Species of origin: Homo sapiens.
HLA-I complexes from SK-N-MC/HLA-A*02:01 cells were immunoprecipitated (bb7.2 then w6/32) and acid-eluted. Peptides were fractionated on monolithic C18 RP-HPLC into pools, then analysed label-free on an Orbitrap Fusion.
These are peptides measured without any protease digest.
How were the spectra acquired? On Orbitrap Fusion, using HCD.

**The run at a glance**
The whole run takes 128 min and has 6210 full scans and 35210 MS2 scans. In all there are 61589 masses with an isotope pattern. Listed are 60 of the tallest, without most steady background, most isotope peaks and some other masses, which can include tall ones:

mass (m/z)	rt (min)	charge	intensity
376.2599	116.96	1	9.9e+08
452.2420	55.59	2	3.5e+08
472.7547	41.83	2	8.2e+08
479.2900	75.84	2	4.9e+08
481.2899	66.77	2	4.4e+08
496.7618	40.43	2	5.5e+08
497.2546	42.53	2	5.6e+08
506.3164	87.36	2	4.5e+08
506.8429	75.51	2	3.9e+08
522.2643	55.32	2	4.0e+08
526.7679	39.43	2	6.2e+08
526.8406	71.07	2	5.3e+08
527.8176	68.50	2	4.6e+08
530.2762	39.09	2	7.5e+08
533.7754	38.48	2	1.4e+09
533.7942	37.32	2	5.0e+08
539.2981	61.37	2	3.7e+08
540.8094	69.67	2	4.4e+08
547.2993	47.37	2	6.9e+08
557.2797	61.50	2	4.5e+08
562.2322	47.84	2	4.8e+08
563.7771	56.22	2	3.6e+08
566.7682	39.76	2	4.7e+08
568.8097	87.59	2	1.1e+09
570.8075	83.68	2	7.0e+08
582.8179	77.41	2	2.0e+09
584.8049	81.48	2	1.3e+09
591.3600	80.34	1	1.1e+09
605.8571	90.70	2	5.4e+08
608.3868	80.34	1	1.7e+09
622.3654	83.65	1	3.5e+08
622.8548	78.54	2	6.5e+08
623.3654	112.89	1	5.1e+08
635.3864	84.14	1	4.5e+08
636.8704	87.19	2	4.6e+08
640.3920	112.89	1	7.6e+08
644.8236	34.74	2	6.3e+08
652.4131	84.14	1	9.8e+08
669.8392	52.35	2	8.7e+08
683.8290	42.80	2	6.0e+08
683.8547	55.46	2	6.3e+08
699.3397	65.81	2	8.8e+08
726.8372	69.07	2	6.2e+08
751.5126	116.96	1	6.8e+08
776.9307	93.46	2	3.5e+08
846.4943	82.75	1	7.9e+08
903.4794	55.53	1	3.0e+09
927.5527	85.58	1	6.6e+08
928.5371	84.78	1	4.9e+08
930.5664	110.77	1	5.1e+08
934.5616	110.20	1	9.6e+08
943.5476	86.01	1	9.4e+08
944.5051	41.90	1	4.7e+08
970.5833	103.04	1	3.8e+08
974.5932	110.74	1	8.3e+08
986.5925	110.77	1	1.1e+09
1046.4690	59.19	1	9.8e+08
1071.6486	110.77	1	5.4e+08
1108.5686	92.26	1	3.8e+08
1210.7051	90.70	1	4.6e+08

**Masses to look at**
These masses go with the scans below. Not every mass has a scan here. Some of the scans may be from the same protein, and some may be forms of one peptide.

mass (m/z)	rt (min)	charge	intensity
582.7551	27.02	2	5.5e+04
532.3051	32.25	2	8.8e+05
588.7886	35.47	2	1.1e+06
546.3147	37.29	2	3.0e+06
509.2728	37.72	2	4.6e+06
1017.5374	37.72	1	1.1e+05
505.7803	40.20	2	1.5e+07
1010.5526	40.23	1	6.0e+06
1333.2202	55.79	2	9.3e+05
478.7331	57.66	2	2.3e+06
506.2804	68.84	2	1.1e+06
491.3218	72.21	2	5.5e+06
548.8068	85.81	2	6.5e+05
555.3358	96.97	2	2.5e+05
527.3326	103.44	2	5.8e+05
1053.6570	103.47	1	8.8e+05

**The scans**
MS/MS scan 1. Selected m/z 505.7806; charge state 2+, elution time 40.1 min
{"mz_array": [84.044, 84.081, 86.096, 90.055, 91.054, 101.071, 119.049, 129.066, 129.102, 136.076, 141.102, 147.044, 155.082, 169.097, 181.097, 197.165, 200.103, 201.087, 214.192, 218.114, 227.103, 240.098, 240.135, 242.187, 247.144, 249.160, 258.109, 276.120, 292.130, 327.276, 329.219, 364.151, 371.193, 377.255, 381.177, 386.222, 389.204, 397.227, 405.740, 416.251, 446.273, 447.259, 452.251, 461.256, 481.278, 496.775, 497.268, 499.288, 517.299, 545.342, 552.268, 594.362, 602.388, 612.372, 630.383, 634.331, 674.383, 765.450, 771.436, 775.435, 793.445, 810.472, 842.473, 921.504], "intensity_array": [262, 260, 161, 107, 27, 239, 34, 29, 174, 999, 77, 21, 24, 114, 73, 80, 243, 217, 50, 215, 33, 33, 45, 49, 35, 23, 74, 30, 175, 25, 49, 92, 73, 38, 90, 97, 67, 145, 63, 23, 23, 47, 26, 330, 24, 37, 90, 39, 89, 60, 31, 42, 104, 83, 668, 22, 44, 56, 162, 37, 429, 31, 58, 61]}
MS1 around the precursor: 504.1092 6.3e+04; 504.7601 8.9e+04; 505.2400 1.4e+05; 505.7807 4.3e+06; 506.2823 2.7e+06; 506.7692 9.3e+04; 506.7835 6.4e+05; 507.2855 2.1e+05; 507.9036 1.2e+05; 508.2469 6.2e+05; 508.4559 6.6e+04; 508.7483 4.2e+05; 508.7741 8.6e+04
Fragment assignments:
- y1, 90.055
- y2, 218.114
- y3, 381.177
- b2, 242.187
- b3, 329.219
- b4, 416.251
- b5, 517.299
- b6, 630.383
- b7, 793.445
- b7^2+, 397.227
- b8, 921.504
- b8^2+, 461.256
- y2-H2O, 200.103
- y2-NH3, 201.087
- y3-NH3, 364.151
- b5-H2O, 499.288
- b6-H2O, 612.372
- b7-H2O, 775.435
- b8-H2O^2+, 452.251
- a2, 214.192
- a6, 602.388
- a7, 765.450
- p-H2O^2+, 496.775
- p-NH3^2+, 497.268
- int SST-H2O, 258.109
- int SST, 276.120
- int YQ, 292.130
- int ISST, 389.204
- Imm-Q-NH3, 84.044
- Imm-K-NH3, 84.081
- Imm-L/I, 86.096
- Imm-Q, 101.071
- Imm-Y, 136.076
Possible sequences:
1) KISSTLYQA, probability 99%
Protein: Dolichyl-diphosphooligosaccharide--protein glycosyltransferase subunit KCP2 (KRTCAP2, Q8N6L1)

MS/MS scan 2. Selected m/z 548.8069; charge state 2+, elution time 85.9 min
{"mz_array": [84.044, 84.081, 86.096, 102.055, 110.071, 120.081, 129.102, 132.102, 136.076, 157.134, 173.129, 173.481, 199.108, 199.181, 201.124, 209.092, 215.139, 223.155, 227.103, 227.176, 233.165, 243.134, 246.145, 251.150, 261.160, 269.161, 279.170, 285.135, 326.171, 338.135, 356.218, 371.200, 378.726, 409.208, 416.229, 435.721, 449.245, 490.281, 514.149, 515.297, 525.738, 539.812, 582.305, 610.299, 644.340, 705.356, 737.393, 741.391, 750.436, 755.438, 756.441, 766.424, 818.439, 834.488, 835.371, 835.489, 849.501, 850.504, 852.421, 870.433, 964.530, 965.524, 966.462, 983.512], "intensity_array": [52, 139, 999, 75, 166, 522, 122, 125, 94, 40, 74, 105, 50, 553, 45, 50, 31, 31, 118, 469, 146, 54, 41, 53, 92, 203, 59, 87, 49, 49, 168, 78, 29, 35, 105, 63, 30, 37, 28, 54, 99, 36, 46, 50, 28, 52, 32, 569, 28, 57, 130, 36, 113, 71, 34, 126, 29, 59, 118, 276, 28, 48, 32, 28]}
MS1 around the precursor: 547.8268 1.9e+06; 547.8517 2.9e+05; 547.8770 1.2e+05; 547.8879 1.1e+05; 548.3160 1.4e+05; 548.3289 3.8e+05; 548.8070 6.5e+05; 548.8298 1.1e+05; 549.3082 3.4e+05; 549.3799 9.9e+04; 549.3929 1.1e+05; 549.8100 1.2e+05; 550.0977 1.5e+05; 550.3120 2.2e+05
Fragment assignments:
- y1, 132.102
- y2, 269.161
- y3, 416.229
- y4, 515.297
- y5, 644.340
- y6, 741.391
- y6^2+, 371.200
- y7, 870.433
- y7^2+, 435.721
- y8, 983.512
- b2, 227.176
- b3, 356.218
- y2-H2O, 251.150
- y7-H2O, 852.421
- a2, 199.181
- int EP-CO, 199.108
- int EP-H2O, 209.092
- int LE-CO, 215.139
- int EP, 227.103
- int LE, 243.134
- int FH, 285.135
- int PEV, 326.171
- int PEVFH, 610.299
- Imm-E-H2O, 84.044
- Imm-L/I, 86.096
- Imm-E, 102.055
- Imm-H, 110.071
- Imm-F, 120.081
Possible sequences:
1) LLEPEVFHL, probability 99%
Protein: Carnitine O-palmitoyltransferase 2, mitochondrial (CPT2, P23786)

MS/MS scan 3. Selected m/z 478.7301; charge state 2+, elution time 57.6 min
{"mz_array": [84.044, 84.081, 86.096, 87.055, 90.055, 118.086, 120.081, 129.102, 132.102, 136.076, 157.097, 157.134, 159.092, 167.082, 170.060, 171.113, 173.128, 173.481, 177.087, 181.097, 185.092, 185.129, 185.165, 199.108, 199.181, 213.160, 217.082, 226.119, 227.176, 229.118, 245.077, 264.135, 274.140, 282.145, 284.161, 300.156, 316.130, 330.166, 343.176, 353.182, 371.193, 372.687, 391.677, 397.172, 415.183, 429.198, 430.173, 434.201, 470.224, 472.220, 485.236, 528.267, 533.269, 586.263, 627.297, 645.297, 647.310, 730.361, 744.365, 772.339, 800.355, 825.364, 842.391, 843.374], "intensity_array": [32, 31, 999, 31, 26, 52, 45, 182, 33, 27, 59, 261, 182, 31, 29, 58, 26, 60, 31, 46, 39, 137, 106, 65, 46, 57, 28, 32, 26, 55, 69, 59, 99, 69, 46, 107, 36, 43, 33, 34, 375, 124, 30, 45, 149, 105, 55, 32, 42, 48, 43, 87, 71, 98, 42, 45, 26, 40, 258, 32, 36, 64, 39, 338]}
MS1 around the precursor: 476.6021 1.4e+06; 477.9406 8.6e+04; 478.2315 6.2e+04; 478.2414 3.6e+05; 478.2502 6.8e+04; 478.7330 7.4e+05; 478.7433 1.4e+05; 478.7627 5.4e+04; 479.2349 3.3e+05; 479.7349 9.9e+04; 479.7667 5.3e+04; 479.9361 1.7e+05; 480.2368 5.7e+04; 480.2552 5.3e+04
Fragment assignments:
- y1, 90.055
- y2, 177.087
- y3, 274.140
- y4, 371.193
- y5, 485.236
- y7, 800.355
- b2, 157.097
- b3, 343.176
- b4, 472.220
- b5, 586.263
- y4-H2O, 353.182
- a2, 129.102
- int PPS-H2O, 264.135
- int PPS, 282.145
- int WEN, 430.173
- Imm-E-H2O, 84.044
- Imm-N, 87.055
- Imm-W, 159.092
Possible sequences:
1) GVWENPPSA, probability 99%
Protein: Vasculin-like protein 1 (GPBP1L1, Q9HC44)

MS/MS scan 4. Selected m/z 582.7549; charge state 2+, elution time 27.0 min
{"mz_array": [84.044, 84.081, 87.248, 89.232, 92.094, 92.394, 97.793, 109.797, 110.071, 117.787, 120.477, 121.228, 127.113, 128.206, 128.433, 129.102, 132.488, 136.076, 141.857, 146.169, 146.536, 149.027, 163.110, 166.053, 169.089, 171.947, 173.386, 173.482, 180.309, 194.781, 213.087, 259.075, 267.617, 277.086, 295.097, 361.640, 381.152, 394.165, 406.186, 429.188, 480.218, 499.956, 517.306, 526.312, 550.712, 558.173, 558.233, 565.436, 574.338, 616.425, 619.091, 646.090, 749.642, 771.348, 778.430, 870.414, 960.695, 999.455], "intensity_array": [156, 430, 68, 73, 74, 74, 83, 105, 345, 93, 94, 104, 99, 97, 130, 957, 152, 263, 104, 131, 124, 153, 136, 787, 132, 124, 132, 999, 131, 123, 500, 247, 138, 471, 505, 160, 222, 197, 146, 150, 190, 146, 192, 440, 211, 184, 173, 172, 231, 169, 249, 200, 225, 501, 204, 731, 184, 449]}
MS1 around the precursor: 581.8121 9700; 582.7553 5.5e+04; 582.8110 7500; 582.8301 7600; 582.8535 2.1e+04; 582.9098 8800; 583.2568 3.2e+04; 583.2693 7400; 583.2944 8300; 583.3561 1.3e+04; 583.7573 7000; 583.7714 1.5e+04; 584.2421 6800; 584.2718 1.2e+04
Fragment assignments:
- y1, 166.053
- y2, 295.097
- y3, 394.165
- b3, 429.188
- b4, 558.233
- b6, 771.348
- b7, 870.414
- b8, 999.455
- y2-H2O, 277.086
- int HEN, 381.152
- int HENV, 480.218
- Imm-E-H2O, 84.044
- Imm-H, 110.071
- Imm-Y, 136.076
Possible sequences:
1) YQHENVVEM[Oxidation], probability 99%
Protein: Serine/threonine-protein kinase PAK 4 (PAK4, O96013)

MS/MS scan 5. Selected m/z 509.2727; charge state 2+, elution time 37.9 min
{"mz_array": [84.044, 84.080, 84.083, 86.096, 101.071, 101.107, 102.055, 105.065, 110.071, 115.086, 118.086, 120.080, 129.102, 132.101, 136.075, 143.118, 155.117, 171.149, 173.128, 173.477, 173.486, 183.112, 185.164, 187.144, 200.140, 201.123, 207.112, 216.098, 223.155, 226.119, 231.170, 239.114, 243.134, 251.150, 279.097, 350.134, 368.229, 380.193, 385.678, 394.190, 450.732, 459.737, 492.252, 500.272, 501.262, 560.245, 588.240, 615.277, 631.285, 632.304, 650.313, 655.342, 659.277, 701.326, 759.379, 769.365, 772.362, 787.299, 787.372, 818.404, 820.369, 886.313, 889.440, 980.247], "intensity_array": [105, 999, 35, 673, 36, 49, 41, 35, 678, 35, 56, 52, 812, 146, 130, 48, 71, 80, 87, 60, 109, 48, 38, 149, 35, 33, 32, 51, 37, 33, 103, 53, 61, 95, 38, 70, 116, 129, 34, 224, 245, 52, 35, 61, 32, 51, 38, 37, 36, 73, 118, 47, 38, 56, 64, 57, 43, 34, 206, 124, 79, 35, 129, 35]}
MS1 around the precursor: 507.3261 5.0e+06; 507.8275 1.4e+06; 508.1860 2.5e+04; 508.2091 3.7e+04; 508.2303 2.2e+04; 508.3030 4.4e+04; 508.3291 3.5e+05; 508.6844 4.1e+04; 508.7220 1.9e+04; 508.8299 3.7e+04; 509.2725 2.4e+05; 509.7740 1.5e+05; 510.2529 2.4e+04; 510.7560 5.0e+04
Fragment assignments:
- y1, 118.086
- y2, 231.170
- y3, 368.229
- y6, 655.342
- y7, 818.404
- y8, 889.440
- b2, 200.140
- b6, 650.313
- b7, 787.372
- b7^2+, 394.190
- b8^2+, 450.732
- b2-NH3, 183.112
- b6-H2O, 632.304
- b7-H2O, 769.365
- b7-NH3^2+, 385.678
- a1, 101.107
- a7, 759.379
- int HL-CO, 223.155
- int TH, 239.114
- int HL, 251.150
- int YD, 279.097
- int AYD, 350.134
- Imm-K-NH3, 84.080
- Imm-L/I, 86.096
- Imm-H, 110.071
- Imm-Y, 136.075
Possible sequences:
1) KAYDATHLV, probability 99%
Protein: S-formylglutathione hydrolase (ESD, P10768)

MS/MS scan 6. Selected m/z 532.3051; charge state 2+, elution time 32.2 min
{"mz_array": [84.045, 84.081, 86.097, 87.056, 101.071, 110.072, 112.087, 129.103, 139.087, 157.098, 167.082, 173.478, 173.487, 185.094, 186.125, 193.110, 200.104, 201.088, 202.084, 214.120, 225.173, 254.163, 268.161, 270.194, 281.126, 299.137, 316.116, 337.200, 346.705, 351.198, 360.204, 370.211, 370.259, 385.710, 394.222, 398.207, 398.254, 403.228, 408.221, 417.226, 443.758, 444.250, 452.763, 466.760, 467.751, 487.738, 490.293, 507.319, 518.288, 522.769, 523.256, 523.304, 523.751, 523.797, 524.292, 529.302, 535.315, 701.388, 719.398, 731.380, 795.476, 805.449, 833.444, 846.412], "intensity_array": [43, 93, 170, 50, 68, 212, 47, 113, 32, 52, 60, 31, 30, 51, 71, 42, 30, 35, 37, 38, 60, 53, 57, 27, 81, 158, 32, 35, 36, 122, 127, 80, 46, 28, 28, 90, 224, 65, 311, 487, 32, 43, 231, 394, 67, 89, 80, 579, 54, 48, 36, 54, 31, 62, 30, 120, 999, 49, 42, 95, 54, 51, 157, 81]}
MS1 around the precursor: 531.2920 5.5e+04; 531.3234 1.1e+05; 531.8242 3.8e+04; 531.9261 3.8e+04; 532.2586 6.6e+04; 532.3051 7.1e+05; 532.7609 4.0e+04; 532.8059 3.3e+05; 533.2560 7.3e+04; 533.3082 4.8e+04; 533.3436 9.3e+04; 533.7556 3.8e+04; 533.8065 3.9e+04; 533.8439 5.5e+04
Fragment assignments:
- y5, 529.302
- b2, 270.194
- b3, 398.254
- b4, 535.315
- b4^2+, 268.161
- b6, 719.398
- b6^2+, 360.204
- b7, 833.444
- b7^2+, 417.226
- b8^2+, 466.760
- b4-NH3, 518.288
- b6-H2O, 701.388
- b6-H2O^2+, 351.198
- b7-H2O^2+, 408.221
- a3, 370.259
- a4, 507.319
- a7, 805.449
- p-H2O^2+, 523.304
- p-NH3^2+, 523.797
- int PS-CO, 157.098
- int PS-H2O, 167.082
- int PS, 185.094
- int NV-CO, 186.125
- int SN, 202.084
- int NV, 214.120
- int PSN-H2O, 281.126
- int PSN, 299.137
- int PSNV, 398.207
- Imm-Q-NH3, 84.045
- Imm-L/I, 86.097
- Imm-N, 87.056
- Imm-Q, 101.071
- Imm-H, 110.072
- Imm-R-NH3, 112.087
Possible sequences:
1) RIQHPSNVL, probability 99%
Protein: Heterogeneous nuclear ribonucleoprotein L (HNRNPL, P14866)

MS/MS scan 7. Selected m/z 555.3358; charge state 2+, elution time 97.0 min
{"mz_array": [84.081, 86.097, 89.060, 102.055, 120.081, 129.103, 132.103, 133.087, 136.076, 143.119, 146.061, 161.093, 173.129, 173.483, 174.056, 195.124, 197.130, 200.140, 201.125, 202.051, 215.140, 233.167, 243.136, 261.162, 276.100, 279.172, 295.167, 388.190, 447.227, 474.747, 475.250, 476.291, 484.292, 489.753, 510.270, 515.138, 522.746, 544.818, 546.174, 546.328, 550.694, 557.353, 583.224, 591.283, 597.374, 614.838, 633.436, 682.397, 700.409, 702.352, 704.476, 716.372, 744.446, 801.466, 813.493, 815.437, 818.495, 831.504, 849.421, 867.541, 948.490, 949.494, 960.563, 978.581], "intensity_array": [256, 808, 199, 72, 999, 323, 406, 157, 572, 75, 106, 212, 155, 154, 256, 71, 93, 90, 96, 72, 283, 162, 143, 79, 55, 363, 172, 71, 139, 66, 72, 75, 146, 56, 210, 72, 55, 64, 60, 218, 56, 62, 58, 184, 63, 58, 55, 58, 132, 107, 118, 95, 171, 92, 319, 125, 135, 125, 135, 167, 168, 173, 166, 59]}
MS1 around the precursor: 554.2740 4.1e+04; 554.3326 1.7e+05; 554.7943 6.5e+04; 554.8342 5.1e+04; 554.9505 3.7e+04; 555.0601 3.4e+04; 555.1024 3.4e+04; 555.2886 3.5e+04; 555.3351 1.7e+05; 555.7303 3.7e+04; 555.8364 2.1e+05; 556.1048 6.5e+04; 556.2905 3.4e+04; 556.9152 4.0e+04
Fragment assignments:
- y1, 132.103
- y2, 279.172
- y5, 633.436
- y6, 704.476
- y7, 867.541
- b2, 243.136
- b7, 831.504
- b8, 978.581
- y2-H2O, 261.162
- b3-H2O, 388.190
- b6-H2O, 700.409
- b7-H2O, 813.493
- b8-H2O, 960.563
- a1, 102.055
- a2, 215.140
- p-H2O^2+, 546.328
- int AK, 200.140
- int LYAK, 476.291
- Imm-K-NH3, 84.081
- Imm-L/I, 86.097
- Imm-F, 120.081
- Imm-Y, 136.076
Possible sequences:
1) ELYAKLIFL, probability 99%
Protein: Piezo-type mechanosensitive ion channel component 1 (PIEZO1, Q92508)

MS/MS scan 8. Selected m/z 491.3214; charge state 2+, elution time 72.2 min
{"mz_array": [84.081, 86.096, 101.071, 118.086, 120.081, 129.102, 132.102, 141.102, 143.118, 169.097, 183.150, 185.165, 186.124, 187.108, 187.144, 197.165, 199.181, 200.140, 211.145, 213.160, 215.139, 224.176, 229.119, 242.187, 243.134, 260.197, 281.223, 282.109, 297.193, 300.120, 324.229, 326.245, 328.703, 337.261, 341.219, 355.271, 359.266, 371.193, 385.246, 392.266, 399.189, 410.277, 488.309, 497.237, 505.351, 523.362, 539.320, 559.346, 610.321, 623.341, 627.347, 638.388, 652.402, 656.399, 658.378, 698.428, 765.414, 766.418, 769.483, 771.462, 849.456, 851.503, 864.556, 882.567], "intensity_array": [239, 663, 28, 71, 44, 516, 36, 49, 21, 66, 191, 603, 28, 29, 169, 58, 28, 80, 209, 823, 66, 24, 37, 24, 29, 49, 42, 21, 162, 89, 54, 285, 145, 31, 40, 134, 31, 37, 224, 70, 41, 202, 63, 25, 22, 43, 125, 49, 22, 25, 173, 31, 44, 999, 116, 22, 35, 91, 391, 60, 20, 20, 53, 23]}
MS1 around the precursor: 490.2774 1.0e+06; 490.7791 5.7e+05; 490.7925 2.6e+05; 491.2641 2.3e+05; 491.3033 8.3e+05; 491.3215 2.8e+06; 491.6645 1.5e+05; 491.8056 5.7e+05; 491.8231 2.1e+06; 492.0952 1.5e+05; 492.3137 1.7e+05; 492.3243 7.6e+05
Fragment assignments:
- y1, 118.086
- y4, 488.309
- y5, 559.346
- y6, 656.399
- y6^2+, 328.703
- y7, 769.483
- y7^2+, 385.246
- y8, 882.567
- b2, 213.160
- b3, 326.245
- b8, 864.556
- y2-H2O, 229.119
- y6-H2O, 638.388
- a2, 185.165
- int PA-CO, 141.102
- int PA, 169.097
- int AK, 200.140
- int LE-CO, 215.139
- int KL, 242.187
- int LE, 243.134
- int PAK, 297.193
- int LPAK, 410.277
- int PAKLE, 539.320
- Imm-K-NH3, 84.081
- Imm-L/I, 86.096
Possible sequences:
1) VLLPAKLEV, probability 99%
Protein: Mitogen-activated protein kinase kinase kinase 6 (MAP3K6, O95382)
Probably mixed in: PLLPSDVKL (2+), giving y1 132.102, b2 211.145, y2 260.197, b3 324.229, y3 359.266, b6 623.341, y6 658.378, y7 771.462

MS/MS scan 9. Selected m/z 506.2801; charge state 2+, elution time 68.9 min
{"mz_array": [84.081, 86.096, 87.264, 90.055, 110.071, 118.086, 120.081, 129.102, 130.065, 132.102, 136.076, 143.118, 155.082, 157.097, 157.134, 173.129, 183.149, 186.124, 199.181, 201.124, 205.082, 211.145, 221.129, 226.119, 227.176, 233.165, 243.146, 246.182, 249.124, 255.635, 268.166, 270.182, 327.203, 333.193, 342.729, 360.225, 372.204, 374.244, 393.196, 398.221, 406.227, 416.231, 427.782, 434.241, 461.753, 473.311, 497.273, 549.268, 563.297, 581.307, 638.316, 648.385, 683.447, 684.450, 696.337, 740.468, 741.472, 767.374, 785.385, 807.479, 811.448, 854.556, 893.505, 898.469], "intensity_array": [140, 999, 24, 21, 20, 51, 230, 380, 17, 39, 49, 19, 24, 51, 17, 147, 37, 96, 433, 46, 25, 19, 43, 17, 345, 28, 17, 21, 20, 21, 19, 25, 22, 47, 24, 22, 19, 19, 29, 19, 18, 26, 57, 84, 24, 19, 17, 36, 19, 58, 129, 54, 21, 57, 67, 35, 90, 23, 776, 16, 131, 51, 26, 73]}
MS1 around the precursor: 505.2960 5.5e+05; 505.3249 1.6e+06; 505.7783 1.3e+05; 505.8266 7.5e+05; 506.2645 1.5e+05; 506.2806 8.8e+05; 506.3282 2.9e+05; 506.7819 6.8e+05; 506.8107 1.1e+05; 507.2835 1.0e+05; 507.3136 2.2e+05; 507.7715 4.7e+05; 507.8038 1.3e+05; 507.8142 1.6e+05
Fragment assignments:
- y1, 90.055
- y2, 205.082
- y6, 638.316
- y7, 785.385
- y7^2+, 393.196
- y8, 898.469
- b2, 227.176
- b3, 374.244
- b7, 807.479
- b8^2+, 461.753
- y7-H2O, 767.374
- a2, 199.181
- p-H2O^2+, 497.273
- int GK, 186.124
- int TF-CO, 221.129
- int TF, 249.124
- int FGK, 333.193
- int FGKT, 434.241
- Imm-K-NH3, 84.081
- Imm-L/I, 86.096
- Imm-F, 120.081
Possible sequences:
1) ILFGKTFDA, probability 99%
Protein: ATP-binding cassette sub-family C member 10 (ABCC10, Q5T3U5)
Probably mixed in: GVLGPIINKV (2+), giving y1 118.086, b2 157.097, y2 246.182, b3 270.182, b4 327.203, y3 360.225, y4 473.311, y6 683.447, y7 740.468

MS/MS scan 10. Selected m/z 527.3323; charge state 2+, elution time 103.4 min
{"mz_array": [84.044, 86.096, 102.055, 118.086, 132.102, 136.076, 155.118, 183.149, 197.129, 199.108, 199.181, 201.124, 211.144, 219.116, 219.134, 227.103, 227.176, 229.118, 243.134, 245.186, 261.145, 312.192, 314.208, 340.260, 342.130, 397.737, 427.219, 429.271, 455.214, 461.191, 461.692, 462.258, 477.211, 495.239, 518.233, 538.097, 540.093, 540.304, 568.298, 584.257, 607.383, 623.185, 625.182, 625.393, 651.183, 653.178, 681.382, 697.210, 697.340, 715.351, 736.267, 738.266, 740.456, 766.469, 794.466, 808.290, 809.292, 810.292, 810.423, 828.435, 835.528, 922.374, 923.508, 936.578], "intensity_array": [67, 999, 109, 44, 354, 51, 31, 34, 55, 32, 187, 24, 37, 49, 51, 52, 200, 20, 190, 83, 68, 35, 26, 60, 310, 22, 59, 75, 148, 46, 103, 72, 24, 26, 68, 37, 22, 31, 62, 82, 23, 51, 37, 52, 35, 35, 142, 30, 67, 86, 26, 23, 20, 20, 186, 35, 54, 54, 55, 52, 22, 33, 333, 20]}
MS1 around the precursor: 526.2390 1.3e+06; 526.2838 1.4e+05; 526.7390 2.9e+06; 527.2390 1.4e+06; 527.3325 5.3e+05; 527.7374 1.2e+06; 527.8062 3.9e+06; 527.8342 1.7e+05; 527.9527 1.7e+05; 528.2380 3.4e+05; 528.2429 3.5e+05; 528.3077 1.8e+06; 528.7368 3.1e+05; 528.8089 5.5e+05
Fragment assignments:
- y1, 118.086
- y2, 219.134
- y4, 429.271
- y7, 740.456
- b2, 227.176
- b3, 314.208
- b6, 625.393
- b8, 835.528
- b9, 936.578
- y2-H2O, 201.124
- b6-H2O, 607.383
- a2, 199.181
- int PLT, 312.192
- Imm-L/I, 86.096
Possible sequences:
1) LLSPLTPLTV, probability 90%
2) LLLDVAPLSL, probability 5%
Protein: Mannose-P-dolichol utilization defect 1 protein (MPDU1, O75352)
Probably mixed in: IILPEDIEL (2+), giving y1 132.102, y2 261.145, b3 340.260, b6 681.382, y6 715.351, b7 794.466, y7 828.435, b8 923.508

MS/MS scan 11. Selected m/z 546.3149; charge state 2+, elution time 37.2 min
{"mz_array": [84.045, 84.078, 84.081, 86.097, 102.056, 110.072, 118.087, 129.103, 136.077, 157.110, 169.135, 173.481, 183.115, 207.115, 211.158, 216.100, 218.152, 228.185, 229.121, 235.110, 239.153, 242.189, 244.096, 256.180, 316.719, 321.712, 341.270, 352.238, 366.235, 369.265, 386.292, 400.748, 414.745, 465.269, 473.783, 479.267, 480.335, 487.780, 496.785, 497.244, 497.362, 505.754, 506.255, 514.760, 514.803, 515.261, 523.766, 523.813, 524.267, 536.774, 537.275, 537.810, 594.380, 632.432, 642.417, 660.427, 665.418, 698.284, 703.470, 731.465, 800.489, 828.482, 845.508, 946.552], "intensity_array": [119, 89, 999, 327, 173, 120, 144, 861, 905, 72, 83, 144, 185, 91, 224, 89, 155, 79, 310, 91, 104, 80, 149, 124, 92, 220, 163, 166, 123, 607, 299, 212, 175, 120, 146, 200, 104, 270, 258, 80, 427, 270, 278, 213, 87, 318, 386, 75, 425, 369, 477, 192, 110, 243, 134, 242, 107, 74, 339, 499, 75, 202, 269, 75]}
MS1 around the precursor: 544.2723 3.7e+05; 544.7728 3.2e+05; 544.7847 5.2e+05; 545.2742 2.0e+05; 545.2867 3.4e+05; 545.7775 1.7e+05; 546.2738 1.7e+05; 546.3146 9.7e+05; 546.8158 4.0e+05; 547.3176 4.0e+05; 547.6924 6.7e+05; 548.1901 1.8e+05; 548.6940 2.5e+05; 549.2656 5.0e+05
Fragment assignments:
- y1, 118.087
- b2, 256.180
- b3, 369.265
- b4, 497.362
- b5, 660.427
- b6, 731.465
- b6^2+, 366.235
- b7, 845.508
- b8^2+, 487.780
- y2-H2O, 229.121
- b2-NH3, 239.153
- b3-NH3, 352.238
- b4-NH3, 480.335
- b5-H2O, 642.417
- b5-H2O^2+, 321.712
- b7-NH3, 828.482
- b7-NH3^2+, 414.745
- b8-NH3^2+, 479.267
- a2, 228.185
- a3, 341.270
- a5, 632.432
- a6, 703.470
- p-NH3^2+, 537.810
- int YA-CO, 207.115
- int NE-CO, 216.100
- int YA, 235.110
- int LK, 242.189
- int NE, 244.096
- Imm-E-H2O, 84.045
- Imm-K-NH3, 84.081
- Imm-L/I, 86.097
- Imm-E, 102.056
- Imm-Y, 136.077
Possible sequences:
1) RVLKYANEV, probability 99%
Protein: Signal recognition particle subunit SRP68 (SRP68, Q9UHB9)

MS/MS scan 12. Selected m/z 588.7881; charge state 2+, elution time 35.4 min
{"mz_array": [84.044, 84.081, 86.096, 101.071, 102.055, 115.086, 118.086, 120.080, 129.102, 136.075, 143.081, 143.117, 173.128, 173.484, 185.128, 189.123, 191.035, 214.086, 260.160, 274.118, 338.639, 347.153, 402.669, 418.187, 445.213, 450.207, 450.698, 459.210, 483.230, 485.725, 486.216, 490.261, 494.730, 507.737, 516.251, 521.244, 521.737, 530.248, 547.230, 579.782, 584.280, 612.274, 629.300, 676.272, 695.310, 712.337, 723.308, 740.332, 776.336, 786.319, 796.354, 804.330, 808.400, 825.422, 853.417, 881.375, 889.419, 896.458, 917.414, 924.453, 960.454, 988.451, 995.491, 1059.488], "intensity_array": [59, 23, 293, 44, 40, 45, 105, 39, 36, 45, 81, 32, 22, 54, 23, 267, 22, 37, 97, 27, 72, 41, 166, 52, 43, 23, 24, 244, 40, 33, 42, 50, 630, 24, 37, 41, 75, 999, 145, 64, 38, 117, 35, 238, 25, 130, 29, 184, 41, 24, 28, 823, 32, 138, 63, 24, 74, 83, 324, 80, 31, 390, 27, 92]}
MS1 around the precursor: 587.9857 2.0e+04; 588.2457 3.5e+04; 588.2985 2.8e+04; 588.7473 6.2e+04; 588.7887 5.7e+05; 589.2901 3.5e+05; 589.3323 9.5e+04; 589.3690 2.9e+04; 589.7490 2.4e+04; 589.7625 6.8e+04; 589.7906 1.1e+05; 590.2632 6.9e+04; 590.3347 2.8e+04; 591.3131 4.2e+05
Fragment assignments:
- y1, 118.086
- y2, 189.123
- y3, 260.160
- b3, 418.187
- b4, 547.230
- b5, 676.272
- b5^2+, 338.639
- b6, 804.330
- b6^2+, 402.669
- b7, 917.414
- b7^2+, 459.210
- b8, 988.451
- b8^2+, 494.730
- b9, 1059.488
- b9^2+, 530.248
- b4-CH4SO, 483.230
- b5-CH4SO, 612.274
- b6-CH4SO, 740.332
- b6-H2O, 786.319
- b7-CH4SO, 853.417
- b7-H2O^2+, 450.207
- b7-NH3^2+, 450.698
- b8-CH4SO, 924.453
- b8-H2O^2+, 485.725
- b8-NH3^2+, 486.216
- b9-CH4SO, 995.491
- b9-H2O^2+, 521.244
- b9-NH3^2+, 521.737
- a6, 776.336
- a7, 889.419
- a8, 960.454
- p-H2O^2+, 579.782
- int AA-CO, 115.086
- int AA, 143.081
- int IA, 185.128
- Imm-E-H2O, 84.044
- Imm-L/I, 86.096
- Imm-Q, 101.071
- Imm-E, 102.055
Possible sequences:
1) RM[Oxidation]NEEQIAAV, probability 99%
Protein: Serine/threonine-protein kinase PAK 4 (PAK4, O96013)

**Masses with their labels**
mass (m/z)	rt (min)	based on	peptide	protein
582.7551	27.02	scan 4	YQHENVVEM[Oxidation]	PAK4
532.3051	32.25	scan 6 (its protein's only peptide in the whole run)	RIQHPSNVL	HNRNPL (rests on one peptide)
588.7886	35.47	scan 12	RM[Oxidation]NEEQIAAV	PAK4
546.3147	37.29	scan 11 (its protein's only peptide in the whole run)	RVLKYANEV	SRP68 (rests on one peptide)
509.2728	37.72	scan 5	KAYDATHLV	ESD
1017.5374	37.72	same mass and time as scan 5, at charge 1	KAYDATHLV	ESD
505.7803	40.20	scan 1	KISSTLYQA	KRTCAP2
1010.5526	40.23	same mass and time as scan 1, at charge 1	KISSTLYQA	KRTCAP2
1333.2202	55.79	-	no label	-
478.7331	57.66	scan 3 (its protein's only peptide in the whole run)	GVWENPPSA	GPBP1L1 (rests on one peptide)
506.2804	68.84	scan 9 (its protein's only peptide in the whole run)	ILFGKTFDA	ABCC10 (rests on one peptide)
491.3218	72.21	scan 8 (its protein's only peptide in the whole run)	VLLPAKLEV	MAP3K6 (rests on one peptide)
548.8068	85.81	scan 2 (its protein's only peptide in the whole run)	LLEPEVFHL	CPT2 (rests on one peptide)
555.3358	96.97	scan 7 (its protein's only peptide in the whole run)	ELYAKLIFL	PIEZO1 (rests on one peptide)
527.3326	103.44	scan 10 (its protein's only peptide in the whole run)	LLSPLTPLTV	MPDU1 (rests on one peptide)
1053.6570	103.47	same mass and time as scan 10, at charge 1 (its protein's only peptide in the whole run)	LLSPLTPLTV	MPDU1 (rests on one peptide)

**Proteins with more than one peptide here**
- Scans 4 and 12: 2 peptides of Serine/threonine-protein kinase PAK 4 (PAK4, O96013). These scans cover residues 373-381 and 411-420 of its 591 residues.